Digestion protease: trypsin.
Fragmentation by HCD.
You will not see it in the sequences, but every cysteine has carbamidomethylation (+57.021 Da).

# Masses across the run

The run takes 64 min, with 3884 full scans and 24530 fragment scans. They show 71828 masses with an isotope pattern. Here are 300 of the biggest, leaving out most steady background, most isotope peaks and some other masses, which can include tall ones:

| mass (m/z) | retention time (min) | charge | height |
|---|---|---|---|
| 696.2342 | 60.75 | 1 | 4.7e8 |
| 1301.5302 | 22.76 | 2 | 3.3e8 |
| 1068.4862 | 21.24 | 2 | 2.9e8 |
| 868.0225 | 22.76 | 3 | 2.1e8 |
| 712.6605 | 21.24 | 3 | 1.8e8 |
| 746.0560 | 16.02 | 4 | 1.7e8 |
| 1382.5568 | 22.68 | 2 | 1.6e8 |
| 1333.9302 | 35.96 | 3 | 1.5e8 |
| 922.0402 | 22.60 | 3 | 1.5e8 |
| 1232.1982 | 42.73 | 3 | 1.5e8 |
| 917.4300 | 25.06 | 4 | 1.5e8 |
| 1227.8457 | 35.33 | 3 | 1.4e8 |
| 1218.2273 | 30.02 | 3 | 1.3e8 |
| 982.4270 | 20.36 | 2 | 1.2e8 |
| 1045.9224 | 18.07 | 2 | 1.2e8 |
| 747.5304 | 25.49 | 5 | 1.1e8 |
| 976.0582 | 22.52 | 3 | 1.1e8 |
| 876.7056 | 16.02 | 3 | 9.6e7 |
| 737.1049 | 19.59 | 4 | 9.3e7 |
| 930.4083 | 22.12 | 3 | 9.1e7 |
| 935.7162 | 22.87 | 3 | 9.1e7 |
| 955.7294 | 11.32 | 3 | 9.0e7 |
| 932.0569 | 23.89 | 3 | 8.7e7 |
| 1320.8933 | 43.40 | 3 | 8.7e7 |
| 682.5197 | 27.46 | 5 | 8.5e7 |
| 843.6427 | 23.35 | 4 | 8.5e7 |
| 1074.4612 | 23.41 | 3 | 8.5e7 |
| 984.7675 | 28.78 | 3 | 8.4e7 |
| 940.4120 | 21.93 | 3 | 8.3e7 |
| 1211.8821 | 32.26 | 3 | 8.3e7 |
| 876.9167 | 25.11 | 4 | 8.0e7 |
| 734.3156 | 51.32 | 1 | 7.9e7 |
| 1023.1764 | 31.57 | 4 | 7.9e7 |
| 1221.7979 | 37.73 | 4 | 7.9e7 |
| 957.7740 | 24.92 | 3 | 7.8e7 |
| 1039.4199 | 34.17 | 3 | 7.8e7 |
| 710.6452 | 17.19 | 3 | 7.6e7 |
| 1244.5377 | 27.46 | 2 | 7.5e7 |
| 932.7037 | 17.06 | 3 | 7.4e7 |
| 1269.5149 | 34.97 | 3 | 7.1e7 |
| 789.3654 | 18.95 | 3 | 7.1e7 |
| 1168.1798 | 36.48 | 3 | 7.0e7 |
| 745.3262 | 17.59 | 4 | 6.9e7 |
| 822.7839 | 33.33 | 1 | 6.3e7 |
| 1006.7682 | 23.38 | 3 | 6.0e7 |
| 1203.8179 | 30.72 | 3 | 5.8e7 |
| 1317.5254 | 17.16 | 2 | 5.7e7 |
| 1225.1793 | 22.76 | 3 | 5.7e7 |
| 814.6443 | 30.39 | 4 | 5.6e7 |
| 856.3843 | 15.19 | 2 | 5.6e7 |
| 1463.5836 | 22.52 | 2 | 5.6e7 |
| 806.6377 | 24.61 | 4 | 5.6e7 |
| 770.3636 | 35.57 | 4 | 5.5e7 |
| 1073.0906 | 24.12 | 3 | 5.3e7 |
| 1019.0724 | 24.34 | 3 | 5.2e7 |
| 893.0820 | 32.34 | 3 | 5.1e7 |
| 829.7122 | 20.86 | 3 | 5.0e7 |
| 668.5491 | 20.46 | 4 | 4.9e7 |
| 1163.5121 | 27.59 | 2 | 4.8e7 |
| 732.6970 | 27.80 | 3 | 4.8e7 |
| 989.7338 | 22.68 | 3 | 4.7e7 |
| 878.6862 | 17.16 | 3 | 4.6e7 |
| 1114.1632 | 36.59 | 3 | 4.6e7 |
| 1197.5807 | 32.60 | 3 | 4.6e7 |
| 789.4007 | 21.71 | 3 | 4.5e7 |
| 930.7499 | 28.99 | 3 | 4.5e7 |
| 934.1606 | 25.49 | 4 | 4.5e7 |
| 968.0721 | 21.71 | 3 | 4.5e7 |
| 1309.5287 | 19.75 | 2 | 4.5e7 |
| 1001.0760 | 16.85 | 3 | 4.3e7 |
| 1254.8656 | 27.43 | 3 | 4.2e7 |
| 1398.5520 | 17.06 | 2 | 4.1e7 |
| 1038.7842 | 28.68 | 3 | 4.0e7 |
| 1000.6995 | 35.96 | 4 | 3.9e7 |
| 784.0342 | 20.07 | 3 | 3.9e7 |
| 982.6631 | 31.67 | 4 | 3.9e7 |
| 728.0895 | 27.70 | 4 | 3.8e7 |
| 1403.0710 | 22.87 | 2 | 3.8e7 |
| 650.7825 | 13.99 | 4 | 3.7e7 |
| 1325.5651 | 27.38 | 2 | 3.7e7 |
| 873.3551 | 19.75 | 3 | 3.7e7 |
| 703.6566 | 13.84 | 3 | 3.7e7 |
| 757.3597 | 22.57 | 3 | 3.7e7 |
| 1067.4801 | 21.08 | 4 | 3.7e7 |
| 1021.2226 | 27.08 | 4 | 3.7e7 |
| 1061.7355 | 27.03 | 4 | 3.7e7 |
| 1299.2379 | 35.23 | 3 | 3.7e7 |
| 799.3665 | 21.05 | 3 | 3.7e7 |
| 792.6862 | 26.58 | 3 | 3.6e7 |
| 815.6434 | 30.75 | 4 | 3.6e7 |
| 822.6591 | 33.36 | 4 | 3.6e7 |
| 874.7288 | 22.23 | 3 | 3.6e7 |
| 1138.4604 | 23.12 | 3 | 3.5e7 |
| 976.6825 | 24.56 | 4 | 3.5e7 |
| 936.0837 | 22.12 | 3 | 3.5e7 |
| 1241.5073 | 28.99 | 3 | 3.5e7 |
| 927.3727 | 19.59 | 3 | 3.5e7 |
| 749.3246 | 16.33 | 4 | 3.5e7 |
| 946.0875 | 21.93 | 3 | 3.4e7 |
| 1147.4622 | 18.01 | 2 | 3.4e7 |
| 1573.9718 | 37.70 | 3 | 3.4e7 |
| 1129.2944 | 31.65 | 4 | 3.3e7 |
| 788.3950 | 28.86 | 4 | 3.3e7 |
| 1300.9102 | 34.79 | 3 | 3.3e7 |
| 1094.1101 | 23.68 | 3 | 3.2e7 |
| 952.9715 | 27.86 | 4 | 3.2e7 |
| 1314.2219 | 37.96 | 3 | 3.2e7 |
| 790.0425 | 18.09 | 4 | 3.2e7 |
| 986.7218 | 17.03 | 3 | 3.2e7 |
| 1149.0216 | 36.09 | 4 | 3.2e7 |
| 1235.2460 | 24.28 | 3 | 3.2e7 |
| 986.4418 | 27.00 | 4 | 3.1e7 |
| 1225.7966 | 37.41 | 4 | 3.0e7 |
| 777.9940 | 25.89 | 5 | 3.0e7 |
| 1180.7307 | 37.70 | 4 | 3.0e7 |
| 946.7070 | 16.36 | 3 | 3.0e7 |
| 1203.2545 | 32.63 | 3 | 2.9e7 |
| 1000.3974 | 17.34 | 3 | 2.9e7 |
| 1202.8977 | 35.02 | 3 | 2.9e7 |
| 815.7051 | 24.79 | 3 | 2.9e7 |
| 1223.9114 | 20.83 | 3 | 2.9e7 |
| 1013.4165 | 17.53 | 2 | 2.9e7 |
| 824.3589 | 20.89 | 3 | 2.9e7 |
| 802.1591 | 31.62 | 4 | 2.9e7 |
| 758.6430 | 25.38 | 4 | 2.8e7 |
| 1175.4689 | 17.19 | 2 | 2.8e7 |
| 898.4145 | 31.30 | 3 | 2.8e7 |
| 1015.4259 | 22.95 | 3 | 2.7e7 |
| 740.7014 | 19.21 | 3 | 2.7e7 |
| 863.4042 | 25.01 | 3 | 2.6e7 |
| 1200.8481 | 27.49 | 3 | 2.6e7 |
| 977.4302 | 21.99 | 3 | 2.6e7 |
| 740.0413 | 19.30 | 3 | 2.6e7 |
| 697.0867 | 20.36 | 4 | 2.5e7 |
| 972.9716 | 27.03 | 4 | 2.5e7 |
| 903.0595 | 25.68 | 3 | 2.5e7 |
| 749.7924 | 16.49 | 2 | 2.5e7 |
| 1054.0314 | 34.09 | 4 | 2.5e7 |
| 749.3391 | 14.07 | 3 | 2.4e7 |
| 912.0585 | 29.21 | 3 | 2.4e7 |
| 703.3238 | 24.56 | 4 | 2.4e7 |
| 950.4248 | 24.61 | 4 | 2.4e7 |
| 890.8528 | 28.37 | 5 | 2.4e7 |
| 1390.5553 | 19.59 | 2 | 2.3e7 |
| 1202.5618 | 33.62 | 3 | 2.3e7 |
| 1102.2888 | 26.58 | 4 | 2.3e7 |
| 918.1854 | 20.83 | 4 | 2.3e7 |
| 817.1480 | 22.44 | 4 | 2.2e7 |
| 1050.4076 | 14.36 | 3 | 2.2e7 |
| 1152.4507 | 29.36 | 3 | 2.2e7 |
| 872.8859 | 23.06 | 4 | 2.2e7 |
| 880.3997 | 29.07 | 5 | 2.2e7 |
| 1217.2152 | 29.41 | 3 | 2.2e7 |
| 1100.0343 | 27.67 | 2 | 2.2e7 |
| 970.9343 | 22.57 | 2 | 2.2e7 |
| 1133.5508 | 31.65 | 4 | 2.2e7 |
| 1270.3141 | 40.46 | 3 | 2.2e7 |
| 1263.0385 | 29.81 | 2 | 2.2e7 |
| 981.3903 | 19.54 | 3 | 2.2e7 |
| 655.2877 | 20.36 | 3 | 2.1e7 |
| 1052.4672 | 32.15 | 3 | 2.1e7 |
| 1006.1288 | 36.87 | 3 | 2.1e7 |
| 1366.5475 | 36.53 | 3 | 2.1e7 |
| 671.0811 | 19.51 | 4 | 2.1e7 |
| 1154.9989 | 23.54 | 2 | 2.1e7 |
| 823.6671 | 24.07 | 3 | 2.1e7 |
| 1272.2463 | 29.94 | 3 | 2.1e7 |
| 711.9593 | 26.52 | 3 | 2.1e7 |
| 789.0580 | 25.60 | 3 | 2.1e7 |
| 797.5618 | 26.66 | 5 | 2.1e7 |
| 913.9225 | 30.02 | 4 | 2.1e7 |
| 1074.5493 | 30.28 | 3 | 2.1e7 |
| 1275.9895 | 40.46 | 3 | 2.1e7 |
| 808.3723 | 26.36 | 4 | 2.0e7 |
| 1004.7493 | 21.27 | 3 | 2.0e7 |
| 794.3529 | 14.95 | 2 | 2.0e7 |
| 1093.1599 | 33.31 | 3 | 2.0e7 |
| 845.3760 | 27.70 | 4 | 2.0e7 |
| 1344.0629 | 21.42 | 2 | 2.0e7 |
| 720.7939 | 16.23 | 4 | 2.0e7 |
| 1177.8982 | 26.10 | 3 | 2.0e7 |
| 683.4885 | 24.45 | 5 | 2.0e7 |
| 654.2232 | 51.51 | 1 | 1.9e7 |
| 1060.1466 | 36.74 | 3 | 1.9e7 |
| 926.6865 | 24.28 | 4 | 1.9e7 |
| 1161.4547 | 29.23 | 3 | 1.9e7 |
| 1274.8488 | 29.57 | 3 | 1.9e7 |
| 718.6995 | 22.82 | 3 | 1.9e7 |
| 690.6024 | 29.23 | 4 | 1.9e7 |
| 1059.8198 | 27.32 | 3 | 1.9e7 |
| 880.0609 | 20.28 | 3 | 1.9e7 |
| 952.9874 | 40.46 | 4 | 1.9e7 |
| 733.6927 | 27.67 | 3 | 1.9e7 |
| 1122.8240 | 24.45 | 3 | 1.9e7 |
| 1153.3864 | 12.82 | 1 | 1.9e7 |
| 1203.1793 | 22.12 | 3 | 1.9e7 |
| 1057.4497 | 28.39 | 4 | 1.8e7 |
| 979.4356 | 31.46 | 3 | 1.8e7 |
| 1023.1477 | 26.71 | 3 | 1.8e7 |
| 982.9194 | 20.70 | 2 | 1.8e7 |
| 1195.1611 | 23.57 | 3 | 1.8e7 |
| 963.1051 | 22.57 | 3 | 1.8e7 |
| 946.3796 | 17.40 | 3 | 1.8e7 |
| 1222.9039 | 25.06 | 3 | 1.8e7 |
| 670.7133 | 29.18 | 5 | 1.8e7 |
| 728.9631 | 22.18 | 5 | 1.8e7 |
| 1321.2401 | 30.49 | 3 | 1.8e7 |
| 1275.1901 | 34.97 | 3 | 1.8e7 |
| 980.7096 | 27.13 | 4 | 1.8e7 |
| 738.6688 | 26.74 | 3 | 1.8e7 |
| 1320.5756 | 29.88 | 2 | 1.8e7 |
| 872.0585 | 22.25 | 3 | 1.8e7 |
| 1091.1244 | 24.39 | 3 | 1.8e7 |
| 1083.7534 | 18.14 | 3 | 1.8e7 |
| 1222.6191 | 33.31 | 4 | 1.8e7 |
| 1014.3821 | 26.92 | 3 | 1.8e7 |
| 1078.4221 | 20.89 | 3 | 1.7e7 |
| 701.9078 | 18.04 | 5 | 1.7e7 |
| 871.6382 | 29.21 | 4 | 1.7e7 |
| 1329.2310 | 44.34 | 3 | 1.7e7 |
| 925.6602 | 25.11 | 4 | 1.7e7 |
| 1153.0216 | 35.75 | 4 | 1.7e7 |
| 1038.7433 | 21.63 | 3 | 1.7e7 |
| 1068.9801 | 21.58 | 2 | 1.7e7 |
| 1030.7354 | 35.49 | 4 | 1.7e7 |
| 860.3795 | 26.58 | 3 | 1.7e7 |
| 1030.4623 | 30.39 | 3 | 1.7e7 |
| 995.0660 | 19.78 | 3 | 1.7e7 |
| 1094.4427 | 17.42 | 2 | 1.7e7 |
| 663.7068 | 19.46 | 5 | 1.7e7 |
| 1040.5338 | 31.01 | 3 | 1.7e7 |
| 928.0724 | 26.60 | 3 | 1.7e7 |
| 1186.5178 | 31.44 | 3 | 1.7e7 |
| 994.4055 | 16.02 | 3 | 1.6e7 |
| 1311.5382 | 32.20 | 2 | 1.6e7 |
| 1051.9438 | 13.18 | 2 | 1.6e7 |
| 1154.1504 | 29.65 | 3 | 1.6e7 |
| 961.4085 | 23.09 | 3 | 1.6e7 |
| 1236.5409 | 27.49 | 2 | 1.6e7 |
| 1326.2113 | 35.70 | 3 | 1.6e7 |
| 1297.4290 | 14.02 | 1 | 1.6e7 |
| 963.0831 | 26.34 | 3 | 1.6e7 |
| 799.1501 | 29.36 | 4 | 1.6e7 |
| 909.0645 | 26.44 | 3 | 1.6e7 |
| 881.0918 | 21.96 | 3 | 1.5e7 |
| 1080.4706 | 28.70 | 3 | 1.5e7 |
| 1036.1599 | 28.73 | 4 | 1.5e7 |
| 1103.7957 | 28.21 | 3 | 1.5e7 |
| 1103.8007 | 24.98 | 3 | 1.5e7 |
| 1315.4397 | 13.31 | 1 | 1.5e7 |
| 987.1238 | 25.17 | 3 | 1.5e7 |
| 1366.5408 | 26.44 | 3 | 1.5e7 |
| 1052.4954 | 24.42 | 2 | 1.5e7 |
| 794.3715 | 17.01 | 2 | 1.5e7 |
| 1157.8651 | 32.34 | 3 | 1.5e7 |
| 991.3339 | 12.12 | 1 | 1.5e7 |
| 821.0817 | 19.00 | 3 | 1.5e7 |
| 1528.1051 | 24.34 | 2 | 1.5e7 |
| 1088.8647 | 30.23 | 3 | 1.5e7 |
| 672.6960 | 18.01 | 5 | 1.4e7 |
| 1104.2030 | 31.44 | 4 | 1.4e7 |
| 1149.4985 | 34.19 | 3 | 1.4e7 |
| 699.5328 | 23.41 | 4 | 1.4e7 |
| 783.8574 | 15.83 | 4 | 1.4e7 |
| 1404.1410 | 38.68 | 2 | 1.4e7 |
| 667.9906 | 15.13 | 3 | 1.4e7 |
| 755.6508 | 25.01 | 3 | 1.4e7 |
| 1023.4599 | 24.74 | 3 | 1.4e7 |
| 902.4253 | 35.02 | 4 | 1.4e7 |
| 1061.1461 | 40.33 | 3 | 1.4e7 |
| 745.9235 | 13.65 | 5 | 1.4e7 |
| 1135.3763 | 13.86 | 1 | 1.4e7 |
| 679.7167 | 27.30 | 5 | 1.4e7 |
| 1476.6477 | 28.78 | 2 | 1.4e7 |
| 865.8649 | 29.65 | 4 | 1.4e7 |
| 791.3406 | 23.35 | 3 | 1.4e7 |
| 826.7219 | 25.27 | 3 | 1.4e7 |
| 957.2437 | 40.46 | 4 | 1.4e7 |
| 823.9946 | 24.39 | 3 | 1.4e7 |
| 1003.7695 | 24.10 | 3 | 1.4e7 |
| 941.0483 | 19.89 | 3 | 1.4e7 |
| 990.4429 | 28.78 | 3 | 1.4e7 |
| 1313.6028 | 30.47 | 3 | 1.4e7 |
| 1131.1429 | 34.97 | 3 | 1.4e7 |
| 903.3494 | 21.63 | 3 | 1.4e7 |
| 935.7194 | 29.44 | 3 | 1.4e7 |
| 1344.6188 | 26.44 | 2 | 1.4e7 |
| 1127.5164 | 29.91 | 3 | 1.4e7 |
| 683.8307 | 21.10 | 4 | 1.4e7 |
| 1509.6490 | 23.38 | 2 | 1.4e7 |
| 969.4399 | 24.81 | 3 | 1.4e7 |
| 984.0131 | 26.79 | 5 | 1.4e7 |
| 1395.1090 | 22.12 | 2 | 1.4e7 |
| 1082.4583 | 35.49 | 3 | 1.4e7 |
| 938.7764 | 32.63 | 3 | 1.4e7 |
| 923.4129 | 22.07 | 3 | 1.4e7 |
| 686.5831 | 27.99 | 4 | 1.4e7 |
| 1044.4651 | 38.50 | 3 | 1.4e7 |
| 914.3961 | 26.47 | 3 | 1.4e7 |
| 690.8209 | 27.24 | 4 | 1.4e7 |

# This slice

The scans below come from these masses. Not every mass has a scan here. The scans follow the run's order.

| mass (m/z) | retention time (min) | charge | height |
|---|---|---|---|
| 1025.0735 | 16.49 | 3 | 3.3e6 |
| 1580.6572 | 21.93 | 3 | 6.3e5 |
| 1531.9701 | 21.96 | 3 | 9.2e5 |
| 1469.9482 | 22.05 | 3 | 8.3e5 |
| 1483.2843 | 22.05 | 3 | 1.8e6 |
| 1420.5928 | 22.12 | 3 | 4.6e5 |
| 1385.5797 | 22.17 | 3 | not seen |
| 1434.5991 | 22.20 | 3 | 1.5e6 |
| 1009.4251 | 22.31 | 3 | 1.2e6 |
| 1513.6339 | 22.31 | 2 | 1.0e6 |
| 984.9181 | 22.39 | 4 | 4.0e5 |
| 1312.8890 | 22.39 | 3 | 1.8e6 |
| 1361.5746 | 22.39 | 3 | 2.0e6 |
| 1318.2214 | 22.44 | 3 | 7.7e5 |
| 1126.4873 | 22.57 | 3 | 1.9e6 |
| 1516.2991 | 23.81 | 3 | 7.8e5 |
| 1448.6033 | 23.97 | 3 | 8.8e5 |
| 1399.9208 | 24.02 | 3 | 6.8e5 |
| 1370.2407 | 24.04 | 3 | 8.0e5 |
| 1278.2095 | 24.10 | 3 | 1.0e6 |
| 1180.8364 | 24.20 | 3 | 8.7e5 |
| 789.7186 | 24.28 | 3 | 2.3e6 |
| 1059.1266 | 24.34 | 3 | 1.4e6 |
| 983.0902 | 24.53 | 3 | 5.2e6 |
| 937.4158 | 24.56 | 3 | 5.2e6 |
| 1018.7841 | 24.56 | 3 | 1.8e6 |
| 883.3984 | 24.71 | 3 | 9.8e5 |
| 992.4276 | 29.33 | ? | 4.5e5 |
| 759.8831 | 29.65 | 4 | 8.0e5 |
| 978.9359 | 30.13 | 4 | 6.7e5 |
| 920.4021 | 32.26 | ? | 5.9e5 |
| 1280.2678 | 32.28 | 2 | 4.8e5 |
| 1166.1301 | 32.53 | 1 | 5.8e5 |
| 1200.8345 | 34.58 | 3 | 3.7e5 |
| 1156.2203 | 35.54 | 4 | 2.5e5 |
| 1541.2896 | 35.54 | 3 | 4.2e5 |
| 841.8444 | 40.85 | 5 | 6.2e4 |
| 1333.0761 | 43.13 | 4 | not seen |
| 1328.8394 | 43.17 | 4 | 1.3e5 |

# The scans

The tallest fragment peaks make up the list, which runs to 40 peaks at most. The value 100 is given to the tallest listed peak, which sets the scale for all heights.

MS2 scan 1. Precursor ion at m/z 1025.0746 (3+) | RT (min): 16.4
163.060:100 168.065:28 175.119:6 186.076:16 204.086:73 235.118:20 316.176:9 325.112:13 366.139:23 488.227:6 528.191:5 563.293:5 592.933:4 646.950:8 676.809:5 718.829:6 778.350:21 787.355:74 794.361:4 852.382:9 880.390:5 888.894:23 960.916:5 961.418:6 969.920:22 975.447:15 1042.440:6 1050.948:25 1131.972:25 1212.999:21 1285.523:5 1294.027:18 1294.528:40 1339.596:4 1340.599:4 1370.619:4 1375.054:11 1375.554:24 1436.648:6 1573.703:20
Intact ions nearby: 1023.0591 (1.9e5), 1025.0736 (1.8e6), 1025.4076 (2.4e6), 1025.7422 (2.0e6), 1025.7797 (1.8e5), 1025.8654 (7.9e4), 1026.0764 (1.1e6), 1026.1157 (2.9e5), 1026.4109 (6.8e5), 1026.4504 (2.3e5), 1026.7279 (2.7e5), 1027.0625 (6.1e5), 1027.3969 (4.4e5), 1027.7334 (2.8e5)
Suggested sequence: HPVNECAPYQR plus an N-glycan near 1703 Da; its composition is open
Reliability: 90%
Fragment matches:
168.07: HexNAc-2H2O
175.12: y1
186.08: HexNAc-H2O
204.09: HexNAc
235.12: b2
316.18: b3-H2O
366.14: HexHexNAc
528.19: Hex2HexNAc
563.29: y4
592.93: Y2+++
646.95: Y3+++
787.36: Y1++
794.36: y6
888.89: Y2++
969.92: Y3++
1050.95: Y4++
1131.97: Y5++
1370.62: Y0
1573.70: Y1

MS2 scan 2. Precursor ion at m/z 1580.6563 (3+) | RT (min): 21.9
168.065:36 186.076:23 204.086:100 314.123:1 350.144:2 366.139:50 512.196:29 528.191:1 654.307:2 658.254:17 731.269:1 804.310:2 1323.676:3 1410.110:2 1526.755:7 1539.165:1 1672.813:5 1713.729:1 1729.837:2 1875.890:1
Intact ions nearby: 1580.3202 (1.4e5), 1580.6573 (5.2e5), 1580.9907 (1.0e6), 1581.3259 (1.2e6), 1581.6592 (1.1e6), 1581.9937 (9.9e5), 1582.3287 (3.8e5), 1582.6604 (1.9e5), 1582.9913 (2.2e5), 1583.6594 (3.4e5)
Suggested sequence: unknown

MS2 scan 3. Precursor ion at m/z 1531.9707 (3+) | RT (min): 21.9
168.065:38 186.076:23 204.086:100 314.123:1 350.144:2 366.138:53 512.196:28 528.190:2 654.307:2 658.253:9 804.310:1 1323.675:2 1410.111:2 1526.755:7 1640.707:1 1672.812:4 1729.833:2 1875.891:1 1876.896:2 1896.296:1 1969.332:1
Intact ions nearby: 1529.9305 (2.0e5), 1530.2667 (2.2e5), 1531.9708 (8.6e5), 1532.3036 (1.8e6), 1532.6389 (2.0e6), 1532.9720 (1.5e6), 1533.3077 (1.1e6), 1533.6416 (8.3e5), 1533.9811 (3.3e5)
Suggested sequence: no reliable match

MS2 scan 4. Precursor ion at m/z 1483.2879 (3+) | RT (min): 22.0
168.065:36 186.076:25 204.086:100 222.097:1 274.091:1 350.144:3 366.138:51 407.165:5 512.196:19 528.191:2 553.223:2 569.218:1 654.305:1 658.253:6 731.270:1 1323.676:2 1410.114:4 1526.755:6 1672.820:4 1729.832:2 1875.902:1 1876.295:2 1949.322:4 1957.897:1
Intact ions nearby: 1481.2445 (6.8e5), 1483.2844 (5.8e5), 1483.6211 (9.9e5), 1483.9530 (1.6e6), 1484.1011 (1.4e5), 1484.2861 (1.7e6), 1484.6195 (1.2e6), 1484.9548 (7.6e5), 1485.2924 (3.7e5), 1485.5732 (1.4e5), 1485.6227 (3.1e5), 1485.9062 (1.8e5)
Suggested sequence: none found

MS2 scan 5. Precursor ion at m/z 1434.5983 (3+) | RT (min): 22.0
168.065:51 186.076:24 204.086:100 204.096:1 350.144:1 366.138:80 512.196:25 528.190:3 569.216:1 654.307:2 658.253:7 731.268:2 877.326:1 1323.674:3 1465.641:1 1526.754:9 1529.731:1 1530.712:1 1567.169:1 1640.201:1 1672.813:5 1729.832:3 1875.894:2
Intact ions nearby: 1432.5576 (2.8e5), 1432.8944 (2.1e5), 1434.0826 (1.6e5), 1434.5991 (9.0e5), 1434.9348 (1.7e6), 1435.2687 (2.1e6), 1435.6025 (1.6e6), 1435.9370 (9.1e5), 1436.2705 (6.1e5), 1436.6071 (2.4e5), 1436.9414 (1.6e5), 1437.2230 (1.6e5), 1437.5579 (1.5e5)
Suggested sequence: no reliable match

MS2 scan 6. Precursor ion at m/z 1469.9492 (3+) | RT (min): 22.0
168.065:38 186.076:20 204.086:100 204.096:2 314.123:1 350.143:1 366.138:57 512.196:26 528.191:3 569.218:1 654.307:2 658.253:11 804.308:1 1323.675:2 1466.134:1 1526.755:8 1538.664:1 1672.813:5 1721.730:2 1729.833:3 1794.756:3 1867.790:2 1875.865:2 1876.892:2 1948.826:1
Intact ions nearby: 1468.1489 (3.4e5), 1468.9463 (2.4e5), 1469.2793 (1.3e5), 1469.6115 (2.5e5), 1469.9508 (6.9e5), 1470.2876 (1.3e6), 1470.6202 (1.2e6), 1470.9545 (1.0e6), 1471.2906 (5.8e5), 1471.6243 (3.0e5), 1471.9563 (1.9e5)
Suggested sequence: unidentified

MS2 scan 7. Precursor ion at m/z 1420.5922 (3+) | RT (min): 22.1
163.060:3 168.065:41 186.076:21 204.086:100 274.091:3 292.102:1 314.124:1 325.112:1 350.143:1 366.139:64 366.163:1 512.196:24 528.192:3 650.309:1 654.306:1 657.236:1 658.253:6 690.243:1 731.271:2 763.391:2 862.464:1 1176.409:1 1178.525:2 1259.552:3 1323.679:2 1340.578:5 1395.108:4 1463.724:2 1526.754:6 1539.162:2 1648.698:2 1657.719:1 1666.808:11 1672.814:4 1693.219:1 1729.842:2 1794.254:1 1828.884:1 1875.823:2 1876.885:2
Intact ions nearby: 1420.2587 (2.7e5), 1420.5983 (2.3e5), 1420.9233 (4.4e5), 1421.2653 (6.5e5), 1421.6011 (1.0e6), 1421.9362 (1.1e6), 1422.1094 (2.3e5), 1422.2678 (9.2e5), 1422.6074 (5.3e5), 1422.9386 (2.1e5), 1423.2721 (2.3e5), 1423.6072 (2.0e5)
Suggested sequence: no peptide assigned

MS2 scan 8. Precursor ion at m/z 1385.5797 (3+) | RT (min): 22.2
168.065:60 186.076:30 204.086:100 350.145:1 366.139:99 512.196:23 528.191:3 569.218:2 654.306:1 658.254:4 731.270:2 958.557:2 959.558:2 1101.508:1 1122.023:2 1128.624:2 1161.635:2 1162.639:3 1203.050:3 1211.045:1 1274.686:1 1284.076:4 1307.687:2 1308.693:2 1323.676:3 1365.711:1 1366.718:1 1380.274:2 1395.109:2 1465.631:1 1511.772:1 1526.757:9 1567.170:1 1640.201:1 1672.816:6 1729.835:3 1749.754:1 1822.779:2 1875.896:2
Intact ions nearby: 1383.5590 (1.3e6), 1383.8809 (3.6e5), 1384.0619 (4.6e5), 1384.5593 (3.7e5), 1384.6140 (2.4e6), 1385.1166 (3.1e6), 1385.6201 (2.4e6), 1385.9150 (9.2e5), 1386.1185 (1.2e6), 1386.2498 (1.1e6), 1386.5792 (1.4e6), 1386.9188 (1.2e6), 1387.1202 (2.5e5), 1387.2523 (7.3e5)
Suggested sequence: unidentified

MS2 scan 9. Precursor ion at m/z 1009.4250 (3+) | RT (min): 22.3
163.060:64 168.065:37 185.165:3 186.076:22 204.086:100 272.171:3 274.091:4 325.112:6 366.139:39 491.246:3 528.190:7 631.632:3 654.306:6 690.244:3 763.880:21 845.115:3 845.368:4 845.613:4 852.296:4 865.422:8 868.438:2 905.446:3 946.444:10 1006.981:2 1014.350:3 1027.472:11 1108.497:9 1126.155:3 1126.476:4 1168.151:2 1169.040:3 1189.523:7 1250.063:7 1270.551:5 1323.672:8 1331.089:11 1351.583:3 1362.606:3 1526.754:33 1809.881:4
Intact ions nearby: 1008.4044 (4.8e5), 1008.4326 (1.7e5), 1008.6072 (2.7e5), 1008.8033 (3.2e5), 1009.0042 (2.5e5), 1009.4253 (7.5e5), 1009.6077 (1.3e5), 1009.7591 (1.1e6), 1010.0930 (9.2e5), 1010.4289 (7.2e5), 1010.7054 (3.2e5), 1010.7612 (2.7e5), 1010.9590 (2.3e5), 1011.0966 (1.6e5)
Suggested sequence: IVNETLYENTK with an N-glycan of about 1703 Da, composition not settled
Reliability: 90%
Fragment matches:
168.07: HexNAc-2H2O
185.17: a2
186.08: HexNAc-H2O
204.09: HexNAc
366.14: HexHexNAc
491.25: y4
528.19: Hex2HexNAc
654.31: y5
763.88: Y1++
865.42: Y2++
868.44: y7
946.44: Y3++
1027.47: Y4++
1108.50: Y5++
1323.67: Y0
1526.75: Y1

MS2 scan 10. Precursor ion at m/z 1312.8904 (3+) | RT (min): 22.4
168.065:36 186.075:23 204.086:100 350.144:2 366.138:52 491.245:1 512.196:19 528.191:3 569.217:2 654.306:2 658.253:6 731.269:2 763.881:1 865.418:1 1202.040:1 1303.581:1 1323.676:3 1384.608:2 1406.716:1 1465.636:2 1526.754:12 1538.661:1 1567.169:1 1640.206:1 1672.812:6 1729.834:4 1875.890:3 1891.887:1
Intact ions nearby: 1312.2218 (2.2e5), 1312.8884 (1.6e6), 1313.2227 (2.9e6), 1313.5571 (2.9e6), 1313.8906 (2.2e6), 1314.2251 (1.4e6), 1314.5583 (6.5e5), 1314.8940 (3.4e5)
Suggested sequence: IVNETLYENTK with an N-glycan of about 2612 Da, composition not settled, taking the precursor as the M+1 isotope peak
Reliability: 90%
Fragment matches:
168.07: HexNAc-2H2O
186.08: HexNAc-H2O
204.09: HexNAc
366.14: HexHexNAc
491.25: y4
512.20: HexHexNAcFuc
528.19: Hex2HexNAc
654.31: y5
763.88: Y1++
865.42: Y2++
1323.68: Y0
1526.75: Y1
1672.81: Y1+Fuc
1729.83: Y2
1875.89: Y2+Fuc
1891.89: Y3

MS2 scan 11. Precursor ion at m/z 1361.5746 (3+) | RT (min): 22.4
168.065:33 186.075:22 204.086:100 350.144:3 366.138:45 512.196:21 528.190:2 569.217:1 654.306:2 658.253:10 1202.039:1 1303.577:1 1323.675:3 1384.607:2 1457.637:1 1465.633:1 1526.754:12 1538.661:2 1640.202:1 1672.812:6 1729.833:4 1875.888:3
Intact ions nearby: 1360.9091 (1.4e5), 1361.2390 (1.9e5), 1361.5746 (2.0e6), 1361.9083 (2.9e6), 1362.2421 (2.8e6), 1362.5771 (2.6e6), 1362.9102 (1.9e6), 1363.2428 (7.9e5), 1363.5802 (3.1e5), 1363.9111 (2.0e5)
Suggested sequence: not identified

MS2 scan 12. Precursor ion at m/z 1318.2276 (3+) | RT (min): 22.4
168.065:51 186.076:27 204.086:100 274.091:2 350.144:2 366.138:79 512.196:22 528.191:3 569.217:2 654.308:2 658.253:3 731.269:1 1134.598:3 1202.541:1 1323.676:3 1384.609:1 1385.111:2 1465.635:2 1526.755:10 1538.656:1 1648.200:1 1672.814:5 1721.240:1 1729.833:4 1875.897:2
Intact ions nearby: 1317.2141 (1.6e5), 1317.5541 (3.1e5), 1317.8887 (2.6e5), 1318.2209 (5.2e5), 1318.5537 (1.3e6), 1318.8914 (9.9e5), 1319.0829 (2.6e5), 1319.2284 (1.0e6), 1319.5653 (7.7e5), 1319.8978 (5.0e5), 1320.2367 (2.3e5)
Suggested sequence: none found

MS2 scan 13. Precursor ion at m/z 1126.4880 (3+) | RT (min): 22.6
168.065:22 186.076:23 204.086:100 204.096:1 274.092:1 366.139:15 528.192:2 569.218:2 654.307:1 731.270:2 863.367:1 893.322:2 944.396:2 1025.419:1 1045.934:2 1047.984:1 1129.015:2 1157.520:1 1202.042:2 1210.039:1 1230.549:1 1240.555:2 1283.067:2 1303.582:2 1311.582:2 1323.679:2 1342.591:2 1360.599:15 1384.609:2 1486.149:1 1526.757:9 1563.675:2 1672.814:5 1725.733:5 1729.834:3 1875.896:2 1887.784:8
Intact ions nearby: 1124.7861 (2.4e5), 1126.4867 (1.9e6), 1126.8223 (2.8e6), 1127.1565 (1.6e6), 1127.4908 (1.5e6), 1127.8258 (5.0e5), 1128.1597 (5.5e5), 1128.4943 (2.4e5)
Suggested sequence: no peptide assigned

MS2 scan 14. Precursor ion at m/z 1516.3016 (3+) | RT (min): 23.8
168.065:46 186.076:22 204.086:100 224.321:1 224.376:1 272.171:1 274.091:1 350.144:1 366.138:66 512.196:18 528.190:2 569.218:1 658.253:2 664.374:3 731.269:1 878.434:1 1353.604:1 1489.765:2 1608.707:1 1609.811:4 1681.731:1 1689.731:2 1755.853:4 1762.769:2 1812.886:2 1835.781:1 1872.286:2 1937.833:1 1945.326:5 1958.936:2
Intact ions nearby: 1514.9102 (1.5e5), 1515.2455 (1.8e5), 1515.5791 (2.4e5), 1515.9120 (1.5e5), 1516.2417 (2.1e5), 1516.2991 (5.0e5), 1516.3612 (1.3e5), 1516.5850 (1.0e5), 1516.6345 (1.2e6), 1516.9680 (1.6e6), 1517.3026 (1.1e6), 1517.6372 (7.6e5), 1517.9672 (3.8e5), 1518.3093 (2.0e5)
Suggested sequence: no reliable match

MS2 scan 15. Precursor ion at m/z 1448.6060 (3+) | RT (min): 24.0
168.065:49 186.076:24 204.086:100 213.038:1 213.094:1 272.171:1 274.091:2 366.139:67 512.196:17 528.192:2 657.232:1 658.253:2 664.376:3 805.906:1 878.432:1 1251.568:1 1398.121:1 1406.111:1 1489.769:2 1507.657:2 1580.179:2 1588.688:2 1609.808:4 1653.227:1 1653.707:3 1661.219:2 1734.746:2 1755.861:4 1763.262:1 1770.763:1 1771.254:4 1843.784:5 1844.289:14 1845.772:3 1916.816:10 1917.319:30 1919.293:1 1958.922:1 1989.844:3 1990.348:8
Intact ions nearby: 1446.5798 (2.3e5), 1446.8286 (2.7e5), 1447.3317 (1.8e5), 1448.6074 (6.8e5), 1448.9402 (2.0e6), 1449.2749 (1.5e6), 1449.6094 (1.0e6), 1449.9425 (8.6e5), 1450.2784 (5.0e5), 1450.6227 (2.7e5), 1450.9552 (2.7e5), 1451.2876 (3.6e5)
Suggested sequence: not identified

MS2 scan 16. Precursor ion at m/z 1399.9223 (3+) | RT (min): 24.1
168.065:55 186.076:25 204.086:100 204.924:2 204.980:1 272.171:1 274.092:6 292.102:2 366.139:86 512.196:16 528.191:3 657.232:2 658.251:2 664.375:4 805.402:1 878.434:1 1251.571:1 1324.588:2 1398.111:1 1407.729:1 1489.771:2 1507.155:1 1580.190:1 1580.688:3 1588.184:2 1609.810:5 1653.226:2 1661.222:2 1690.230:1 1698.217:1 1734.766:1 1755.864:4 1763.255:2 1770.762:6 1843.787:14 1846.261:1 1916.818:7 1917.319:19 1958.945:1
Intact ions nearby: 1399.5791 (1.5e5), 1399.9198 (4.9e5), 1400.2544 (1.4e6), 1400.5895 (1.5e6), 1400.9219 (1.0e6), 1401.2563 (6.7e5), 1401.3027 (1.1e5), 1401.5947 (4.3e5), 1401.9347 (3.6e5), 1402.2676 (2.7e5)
Suggested sequence: unknown

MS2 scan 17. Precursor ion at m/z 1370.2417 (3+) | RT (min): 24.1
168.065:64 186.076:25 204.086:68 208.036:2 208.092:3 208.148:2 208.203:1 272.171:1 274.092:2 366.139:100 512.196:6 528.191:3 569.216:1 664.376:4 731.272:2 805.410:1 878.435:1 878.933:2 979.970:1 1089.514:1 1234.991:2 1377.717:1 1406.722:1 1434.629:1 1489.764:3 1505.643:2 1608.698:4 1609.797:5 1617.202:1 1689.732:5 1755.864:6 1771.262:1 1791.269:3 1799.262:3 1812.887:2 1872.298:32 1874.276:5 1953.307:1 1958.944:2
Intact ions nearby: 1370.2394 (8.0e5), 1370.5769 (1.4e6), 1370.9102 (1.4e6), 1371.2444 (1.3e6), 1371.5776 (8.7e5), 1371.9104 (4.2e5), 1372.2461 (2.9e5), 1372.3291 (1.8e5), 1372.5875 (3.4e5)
Suggested sequence: unidentified

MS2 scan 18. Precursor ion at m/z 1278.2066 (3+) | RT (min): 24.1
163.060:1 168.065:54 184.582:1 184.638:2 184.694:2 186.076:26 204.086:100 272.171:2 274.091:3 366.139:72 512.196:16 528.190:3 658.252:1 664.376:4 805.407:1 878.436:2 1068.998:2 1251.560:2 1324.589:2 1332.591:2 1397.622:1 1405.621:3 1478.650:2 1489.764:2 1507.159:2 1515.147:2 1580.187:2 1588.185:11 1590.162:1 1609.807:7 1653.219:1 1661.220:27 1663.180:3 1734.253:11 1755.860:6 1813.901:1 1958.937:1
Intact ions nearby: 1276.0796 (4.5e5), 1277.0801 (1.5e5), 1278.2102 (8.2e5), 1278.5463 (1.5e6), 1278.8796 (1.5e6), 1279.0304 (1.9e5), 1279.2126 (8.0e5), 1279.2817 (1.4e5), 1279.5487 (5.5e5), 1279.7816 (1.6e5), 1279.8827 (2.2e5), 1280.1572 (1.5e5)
Suggested sequence: not identified

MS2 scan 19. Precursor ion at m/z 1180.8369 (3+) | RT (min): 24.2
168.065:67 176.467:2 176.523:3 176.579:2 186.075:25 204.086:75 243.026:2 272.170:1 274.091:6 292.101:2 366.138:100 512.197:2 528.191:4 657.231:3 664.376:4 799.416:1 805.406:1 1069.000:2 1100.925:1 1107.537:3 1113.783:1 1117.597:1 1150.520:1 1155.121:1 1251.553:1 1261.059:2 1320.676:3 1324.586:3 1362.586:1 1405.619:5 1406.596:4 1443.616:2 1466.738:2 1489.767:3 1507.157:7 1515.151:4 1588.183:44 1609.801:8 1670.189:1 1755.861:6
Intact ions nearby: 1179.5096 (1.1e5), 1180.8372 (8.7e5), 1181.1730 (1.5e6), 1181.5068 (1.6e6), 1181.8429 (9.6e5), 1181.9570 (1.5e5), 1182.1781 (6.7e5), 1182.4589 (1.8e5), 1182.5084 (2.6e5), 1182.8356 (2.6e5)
Suggested sequence: no peptide assigned

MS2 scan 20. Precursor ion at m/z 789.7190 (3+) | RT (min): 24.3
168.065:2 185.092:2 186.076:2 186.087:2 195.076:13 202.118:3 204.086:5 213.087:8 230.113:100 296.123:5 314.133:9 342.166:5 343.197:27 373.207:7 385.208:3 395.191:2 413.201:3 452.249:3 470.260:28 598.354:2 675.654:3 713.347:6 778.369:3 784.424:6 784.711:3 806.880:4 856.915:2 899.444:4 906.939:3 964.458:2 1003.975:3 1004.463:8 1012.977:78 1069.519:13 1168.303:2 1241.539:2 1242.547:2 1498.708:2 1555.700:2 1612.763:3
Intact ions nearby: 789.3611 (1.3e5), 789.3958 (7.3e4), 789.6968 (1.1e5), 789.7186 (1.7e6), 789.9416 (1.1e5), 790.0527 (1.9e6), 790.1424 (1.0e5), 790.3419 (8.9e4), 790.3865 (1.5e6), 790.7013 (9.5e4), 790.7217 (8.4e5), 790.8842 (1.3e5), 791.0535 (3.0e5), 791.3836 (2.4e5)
Suggested sequence: TQIPDTVNGGNSGNLDGEKPPEK
Reliability: 99%
Fragment matches:
202.12: a2
213.09: b2-NH3
230.11: b2
296.12: PDT-H2O internal
314.13: PDT internal
343.20: b3
373.21: y3
413.20: PDTV internal
452.25: y4-H2O
470.26: y4
598.35: y5
675.65: y20+++
713.35: y21+++
784.42: y7
806.88: y16++
899.44: y8
906.94: y18++
964.46: y19++
1003.98: y20-H2O++
1004.46: y20-NH3++
1012.98: y20++
1069.52: y21++
1498.71: y15
1612.76: y16

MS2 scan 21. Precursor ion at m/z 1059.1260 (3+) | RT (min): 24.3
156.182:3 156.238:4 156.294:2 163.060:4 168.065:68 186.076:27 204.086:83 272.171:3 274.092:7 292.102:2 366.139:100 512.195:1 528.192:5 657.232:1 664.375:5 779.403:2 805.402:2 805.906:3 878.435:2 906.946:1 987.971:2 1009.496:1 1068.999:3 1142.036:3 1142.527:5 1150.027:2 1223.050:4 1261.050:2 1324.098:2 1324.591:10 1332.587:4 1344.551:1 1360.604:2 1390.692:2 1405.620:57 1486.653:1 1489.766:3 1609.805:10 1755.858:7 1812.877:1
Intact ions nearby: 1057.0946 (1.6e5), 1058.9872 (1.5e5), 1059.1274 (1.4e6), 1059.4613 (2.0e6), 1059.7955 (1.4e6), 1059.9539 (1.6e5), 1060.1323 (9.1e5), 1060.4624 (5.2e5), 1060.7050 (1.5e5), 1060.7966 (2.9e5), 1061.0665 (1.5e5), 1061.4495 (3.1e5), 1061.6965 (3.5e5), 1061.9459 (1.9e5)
Suggested sequence: GLNLTEDTYKPR plus an N-glycan near 1769 Da; its composition is open
Reliability: 90%
Fragment matches:
168.07: HexNAc-2H2O
186.08: HexNAc-H2O
204.09: HexNAc
272.17: y2
366.14: HexHexNAc
512.20: HexHexNAcFuc
528.19: Hex2HexNAc
664.38: y5
779.40: y6
805.40: Y1++
805.91: Y1++ isotope
878.44: Y1+Fuc++
906.95: Y2++
987.97: Y3++
1009.50: y8
1069.00: Y4++
1150.03: Y5++
1609.81: Y1
1755.86: Y1+Fuc
1812.88: Y2

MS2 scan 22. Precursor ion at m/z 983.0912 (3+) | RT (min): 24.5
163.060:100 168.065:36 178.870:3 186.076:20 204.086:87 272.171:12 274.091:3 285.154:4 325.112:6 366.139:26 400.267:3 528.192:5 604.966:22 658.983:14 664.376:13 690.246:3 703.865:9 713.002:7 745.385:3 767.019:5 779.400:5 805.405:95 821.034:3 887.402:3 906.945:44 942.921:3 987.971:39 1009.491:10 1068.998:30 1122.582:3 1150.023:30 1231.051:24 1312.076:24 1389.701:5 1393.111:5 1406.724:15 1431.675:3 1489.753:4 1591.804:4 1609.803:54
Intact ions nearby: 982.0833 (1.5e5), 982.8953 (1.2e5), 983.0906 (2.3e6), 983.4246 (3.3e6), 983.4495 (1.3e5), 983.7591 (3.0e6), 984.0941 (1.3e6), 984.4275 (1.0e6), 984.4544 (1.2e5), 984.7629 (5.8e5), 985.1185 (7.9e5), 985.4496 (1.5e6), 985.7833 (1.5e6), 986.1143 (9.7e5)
Suggested sequence: GLN(HexNAc2Hex7)LTEDTYKPR
Reliability: 90%
Fragment matches:
168.07: HexNAc-2H2O
186.08: HexNAc-H2O
204.09: HexNAc
272.17: y2
285.15: b3
366.14: HexHexNAc
400.27: y3
528.19: Hex2HexNAc
604.97: Y2+++
658.98: Y3+++
664.38: y5
703.87: Y0++
713.00: Y4+++
767.02: Y5+++
779.40: y6
805.41: Y1++
906.95: Y2++
987.97: Y3++
1009.49: y8
1069.00: Y4++
1122.58: y9
1150.02: Y5++
1406.72: Y0
1609.80: Y1

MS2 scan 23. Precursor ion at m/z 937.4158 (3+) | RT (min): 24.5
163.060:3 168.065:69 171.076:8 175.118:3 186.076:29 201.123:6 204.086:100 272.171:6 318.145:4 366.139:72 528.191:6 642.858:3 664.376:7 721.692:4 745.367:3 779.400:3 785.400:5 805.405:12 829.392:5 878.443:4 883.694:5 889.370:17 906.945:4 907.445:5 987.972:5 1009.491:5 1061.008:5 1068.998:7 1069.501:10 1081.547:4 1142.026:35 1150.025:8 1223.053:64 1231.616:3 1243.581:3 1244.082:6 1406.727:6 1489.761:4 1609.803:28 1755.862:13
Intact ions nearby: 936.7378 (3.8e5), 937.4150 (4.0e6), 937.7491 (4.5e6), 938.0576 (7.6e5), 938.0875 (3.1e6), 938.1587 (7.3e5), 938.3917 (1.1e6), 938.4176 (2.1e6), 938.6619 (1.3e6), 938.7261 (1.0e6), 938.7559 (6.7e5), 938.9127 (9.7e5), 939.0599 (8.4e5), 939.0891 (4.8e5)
Suggested sequence: GLN(HexNAc3Hex4Fuc1)LTEDTYKPR
Reliability: 90%
Fragment matches:
168.07: HexNAc-2H2O
175.12: y1
186.08: HexNAc-H2O
204.09: HexNAc
272.17: y2
366.14: HexHexNAc
528.19: Hex2HexNAc
664.38: y5
779.40: y6
805.41: Y1++
906.95: Y2++
907.45: Y2++ isotope
987.97: Y3++
1009.49: y8
1069.00: Y4++
1069.50: Y4++ isotope
1150.03: Y5++
1406.73: Y0
1609.80: Y1
1755.86: Y1+Fuc

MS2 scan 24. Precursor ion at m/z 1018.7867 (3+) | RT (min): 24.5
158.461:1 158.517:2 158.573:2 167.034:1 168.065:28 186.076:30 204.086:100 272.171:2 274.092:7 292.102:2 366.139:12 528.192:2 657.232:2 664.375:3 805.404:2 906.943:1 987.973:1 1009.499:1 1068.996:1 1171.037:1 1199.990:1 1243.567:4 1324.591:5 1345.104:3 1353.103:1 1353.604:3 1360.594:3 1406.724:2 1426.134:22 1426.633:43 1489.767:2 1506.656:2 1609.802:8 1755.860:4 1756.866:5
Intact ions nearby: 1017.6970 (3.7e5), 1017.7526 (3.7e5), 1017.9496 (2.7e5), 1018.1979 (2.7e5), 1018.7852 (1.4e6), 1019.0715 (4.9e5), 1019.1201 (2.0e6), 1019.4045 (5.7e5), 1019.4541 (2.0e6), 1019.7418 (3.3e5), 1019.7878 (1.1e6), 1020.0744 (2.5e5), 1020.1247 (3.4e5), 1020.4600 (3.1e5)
Suggested sequence: GLNLTEDTYKPR plus an N-glycan near 1648 Da; its composition is open
Reliability: 90%
Fragment matches:
168.07: HexNAc-2H2O
186.08: HexNAc-H2O
204.09: HexNAc
272.17: y2
366.14: HexHexNAc
528.19: Hex2HexNAc
664.38: y5
805.40: Y1++
906.94: Y2++
987.97: Y3++
1009.50: y8
1069.00: Y4++
1406.72: Y0
1609.80: Y1
1755.86: Y1+Fuc
1756.87: Y1+Fuc isotope

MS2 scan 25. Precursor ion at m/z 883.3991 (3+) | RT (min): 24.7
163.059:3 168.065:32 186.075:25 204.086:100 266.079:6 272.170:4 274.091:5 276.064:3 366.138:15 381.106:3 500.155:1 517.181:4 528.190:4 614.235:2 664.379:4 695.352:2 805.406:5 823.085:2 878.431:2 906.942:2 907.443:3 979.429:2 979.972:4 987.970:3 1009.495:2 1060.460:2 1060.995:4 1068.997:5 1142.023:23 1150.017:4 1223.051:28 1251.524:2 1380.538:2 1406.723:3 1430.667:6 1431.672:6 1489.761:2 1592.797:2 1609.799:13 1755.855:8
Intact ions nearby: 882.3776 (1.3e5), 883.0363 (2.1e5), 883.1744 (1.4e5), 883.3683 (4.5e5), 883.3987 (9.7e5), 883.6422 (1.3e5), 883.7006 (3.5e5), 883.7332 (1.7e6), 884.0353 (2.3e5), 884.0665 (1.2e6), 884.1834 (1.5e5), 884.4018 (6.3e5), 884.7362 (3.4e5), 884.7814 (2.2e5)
Suggested sequence: GLN(HexNAc3Hex3Fuc1)LTEDTYKPR
Reliability: 90%
Fragment matches:
168.07: HexNAc-2H2O
186.08: HexNAc-H2O
204.09: HexNAc
272.17: y2
366.14: HexHexNAc
528.19: Hex2HexNAc
664.38: y5
805.41: Y1++
878.43: Y1+Fuc++
906.94: Y2++
907.44: Y2++ isotope
979.97: Y2+Fuc++
987.97: Y3++
1009.50: y8
1069.00: Y4++
1150.02: Y5++
1406.72: Y0
1609.80: Y1
1755.86: Y1+Fuc

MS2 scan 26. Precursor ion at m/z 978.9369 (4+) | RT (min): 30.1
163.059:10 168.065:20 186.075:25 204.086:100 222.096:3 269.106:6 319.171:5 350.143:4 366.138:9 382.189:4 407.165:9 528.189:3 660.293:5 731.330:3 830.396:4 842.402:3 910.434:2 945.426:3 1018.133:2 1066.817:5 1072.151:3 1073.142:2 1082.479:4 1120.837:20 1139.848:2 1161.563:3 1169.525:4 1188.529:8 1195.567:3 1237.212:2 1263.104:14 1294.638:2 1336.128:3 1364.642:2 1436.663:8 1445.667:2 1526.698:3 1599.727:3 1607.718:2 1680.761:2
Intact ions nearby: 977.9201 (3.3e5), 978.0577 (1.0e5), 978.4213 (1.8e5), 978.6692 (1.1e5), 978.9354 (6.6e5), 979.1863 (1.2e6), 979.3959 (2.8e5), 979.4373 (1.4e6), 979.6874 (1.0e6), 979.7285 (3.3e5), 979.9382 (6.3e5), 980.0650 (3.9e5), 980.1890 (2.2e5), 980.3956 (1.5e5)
Suggested sequence: MHIFQNGSLVIHDVAPEDSGR carrying about 1591 Da of N-glycan of unsettled composition
Reliability: 90%
Fragment matches:
168.07: HexNAc-2H2O
186.08: HexNAc-H2O
204.09: HexNAc
269.11: b2
319.17: y3
366.14: HexHexNAc
382.19: b3
528.19: Hex2HexNAc
660.29: y6
731.33: y7
830.40: y8
842.40: Y1+++
945.43: y9
1018.13: Y4+++
1072.15: Y5+++
1082.48: y10
1161.56: Y0++
1195.57: y11
1263.10: Y1++
1294.64: y12
1336.13: Y1+Fuc++
1364.64: Y2++
1445.67: Y3++
1526.70: Y4++
1607.72: Y5++

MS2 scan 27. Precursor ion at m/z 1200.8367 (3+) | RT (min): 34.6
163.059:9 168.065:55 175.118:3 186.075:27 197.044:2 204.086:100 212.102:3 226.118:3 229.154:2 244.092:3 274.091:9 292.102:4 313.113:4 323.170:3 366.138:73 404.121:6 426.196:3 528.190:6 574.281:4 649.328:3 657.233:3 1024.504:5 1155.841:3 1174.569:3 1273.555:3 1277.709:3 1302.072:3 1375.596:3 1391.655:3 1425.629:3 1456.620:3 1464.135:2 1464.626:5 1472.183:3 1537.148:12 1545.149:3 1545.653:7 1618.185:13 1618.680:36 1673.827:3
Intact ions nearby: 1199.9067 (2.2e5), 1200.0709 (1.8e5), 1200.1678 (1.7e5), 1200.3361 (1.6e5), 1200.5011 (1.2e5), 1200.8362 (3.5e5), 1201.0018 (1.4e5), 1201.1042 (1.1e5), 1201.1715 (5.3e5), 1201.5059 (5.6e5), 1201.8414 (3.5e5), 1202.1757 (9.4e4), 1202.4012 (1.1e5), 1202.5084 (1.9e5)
Suggested sequence: no confident match

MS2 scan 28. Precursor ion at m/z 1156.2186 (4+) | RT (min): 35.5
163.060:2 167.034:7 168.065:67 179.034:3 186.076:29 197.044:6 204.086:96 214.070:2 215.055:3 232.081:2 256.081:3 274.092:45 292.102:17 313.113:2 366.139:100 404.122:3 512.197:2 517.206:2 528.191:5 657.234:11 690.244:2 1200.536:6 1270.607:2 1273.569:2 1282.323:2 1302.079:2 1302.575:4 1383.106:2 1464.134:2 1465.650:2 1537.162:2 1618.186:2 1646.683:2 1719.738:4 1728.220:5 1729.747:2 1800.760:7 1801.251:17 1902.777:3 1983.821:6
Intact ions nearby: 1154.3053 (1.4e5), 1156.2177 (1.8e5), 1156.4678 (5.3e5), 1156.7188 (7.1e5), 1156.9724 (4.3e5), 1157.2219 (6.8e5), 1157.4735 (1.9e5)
Suggested sequence: unassigned

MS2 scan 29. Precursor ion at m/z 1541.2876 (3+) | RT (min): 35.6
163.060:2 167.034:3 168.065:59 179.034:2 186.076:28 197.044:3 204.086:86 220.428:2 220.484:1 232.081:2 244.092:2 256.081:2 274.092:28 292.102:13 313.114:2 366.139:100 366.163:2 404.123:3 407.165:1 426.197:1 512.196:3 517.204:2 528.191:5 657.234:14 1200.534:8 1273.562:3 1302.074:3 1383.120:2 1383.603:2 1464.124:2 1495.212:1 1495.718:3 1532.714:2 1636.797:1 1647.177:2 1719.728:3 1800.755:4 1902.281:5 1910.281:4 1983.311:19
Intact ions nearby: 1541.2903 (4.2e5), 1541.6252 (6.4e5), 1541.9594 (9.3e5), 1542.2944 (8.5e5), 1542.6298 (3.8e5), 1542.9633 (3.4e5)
Suggested sequence: no confident match

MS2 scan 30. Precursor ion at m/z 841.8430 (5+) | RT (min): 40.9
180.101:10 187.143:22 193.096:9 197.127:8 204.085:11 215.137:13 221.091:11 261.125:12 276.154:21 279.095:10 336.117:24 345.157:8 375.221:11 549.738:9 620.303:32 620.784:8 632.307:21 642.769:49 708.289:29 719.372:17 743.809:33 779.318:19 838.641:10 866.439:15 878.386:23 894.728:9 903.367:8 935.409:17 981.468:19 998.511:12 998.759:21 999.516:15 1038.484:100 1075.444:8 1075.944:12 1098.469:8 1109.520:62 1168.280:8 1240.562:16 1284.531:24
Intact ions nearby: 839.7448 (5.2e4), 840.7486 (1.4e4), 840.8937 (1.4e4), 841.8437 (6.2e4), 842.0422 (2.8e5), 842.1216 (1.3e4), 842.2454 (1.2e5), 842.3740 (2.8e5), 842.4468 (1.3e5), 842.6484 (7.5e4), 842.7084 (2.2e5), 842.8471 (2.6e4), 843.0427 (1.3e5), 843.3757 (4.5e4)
Suggested sequence: LTLYDIAHTPGVAADLSHIETKAAVKGYLGPEQLPDCLK
Reliability: 60%
Fragment matches:
187.14: a2
197.13: b2-H2O
215.14: b2
632.31: y5
Probable second peptide in the scan: IM(ox)QSSSEVGYDAMAGDFVNMVEK [z=3] - b2 261.13, y2 276.15, y3 375.22, y5 620.30, y6 719.37, b7 779.32, y7 866.44, b8 878.39, b9 935.41, y8 981.47, y11 1240.56

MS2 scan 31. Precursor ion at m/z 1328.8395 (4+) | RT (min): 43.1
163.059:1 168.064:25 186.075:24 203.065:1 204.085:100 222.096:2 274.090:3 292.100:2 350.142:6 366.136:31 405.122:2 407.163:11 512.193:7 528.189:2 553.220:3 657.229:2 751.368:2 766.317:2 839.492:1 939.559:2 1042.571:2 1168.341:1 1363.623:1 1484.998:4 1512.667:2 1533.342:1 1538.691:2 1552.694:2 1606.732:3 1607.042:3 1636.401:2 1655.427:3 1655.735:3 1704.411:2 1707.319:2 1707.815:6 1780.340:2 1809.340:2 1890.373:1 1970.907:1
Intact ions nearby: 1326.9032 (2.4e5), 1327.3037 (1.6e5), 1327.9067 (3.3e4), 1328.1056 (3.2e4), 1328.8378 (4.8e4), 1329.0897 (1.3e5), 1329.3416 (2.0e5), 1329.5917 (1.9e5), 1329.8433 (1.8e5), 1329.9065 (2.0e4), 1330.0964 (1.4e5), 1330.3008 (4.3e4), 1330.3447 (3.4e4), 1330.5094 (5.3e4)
Suggested sequence: unassigned

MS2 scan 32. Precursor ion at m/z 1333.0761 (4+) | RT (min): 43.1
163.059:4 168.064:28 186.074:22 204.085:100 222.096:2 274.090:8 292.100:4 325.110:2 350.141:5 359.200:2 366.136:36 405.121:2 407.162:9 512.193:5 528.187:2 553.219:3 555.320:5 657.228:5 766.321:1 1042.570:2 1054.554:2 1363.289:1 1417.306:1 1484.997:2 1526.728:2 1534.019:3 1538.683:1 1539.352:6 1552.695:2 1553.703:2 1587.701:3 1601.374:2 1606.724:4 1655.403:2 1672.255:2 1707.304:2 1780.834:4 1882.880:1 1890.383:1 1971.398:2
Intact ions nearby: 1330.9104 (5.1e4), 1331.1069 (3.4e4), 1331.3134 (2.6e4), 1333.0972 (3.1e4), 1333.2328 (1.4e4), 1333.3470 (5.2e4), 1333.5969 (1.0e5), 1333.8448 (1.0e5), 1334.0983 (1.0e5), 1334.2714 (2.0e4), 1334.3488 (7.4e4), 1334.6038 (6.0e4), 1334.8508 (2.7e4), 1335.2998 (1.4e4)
Suggested sequence: no confident match

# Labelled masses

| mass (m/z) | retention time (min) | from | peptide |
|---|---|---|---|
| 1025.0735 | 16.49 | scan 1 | HPVNECAPYQR plus an N-glycan near 1703 Da; its composition is open |
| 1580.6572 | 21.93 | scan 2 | no label |
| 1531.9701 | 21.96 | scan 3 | no label |
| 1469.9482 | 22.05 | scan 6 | no label |
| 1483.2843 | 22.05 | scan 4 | no label |
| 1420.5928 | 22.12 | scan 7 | no label |
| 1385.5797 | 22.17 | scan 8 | no label |
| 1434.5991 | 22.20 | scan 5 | no label |
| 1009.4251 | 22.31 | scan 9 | IVNETLYENTK carrying about 1703 Da of N-glycan of unsettled composition |
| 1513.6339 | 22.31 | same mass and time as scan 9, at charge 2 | IVNETLYENTK carrying about 1703 Da of N-glycan of unsettled composition |
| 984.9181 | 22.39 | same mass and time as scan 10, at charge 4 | IVNETLYENTK plus an N-glycan near 2612 Da; its composition is open, taking the precursor as the M+1 isotope peak |
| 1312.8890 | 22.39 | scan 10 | IVNETLYENTK plus an N-glycan near 2612 Da; its composition is open, taking the precursor as the M+1 isotope peak |
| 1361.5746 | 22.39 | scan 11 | no label |
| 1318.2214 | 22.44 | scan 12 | no label |
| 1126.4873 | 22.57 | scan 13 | no label |
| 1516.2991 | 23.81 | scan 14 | no label |
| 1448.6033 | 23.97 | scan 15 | no label |
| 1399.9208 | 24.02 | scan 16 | no label |
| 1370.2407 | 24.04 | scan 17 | no label |
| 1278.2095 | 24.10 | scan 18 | no label |
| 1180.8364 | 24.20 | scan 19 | no label |
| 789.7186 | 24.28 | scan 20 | TQIPDTVNGGNSGNLDGEKPPEK |
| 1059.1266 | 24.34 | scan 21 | GLNLTEDTYKPR plus an N-glycan near 1769 Da; its composition is open |
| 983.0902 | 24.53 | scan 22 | GLN(HexNAc2Hex7)LTEDTYKPR |
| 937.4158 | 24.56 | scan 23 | GLN(HexNAc3Hex4Fuc1)LTEDTYKPR |
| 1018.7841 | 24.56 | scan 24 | GLNLTEDTYKPR with an N-glycan of about 1648 Da, composition not settled |
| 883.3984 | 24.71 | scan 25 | GLN(HexNAc3Hex3Fuc1)LTEDTYKPR |
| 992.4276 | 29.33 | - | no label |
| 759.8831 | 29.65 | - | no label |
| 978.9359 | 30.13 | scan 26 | MHIFQNGSLVIHDVAPEDSGR with an N-glycan of about 1591 Da, composition not settled |
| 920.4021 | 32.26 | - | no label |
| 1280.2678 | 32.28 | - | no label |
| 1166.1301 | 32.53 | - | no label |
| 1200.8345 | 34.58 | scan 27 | no label |
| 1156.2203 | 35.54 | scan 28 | no label |
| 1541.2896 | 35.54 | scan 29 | no label |
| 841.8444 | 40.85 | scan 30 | LTLYDIAHTPGVAADLSHIETKAAVKGYLGPEQLPDCLK (uncertain) |
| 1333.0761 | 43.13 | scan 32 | no label |
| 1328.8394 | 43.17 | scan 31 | no label |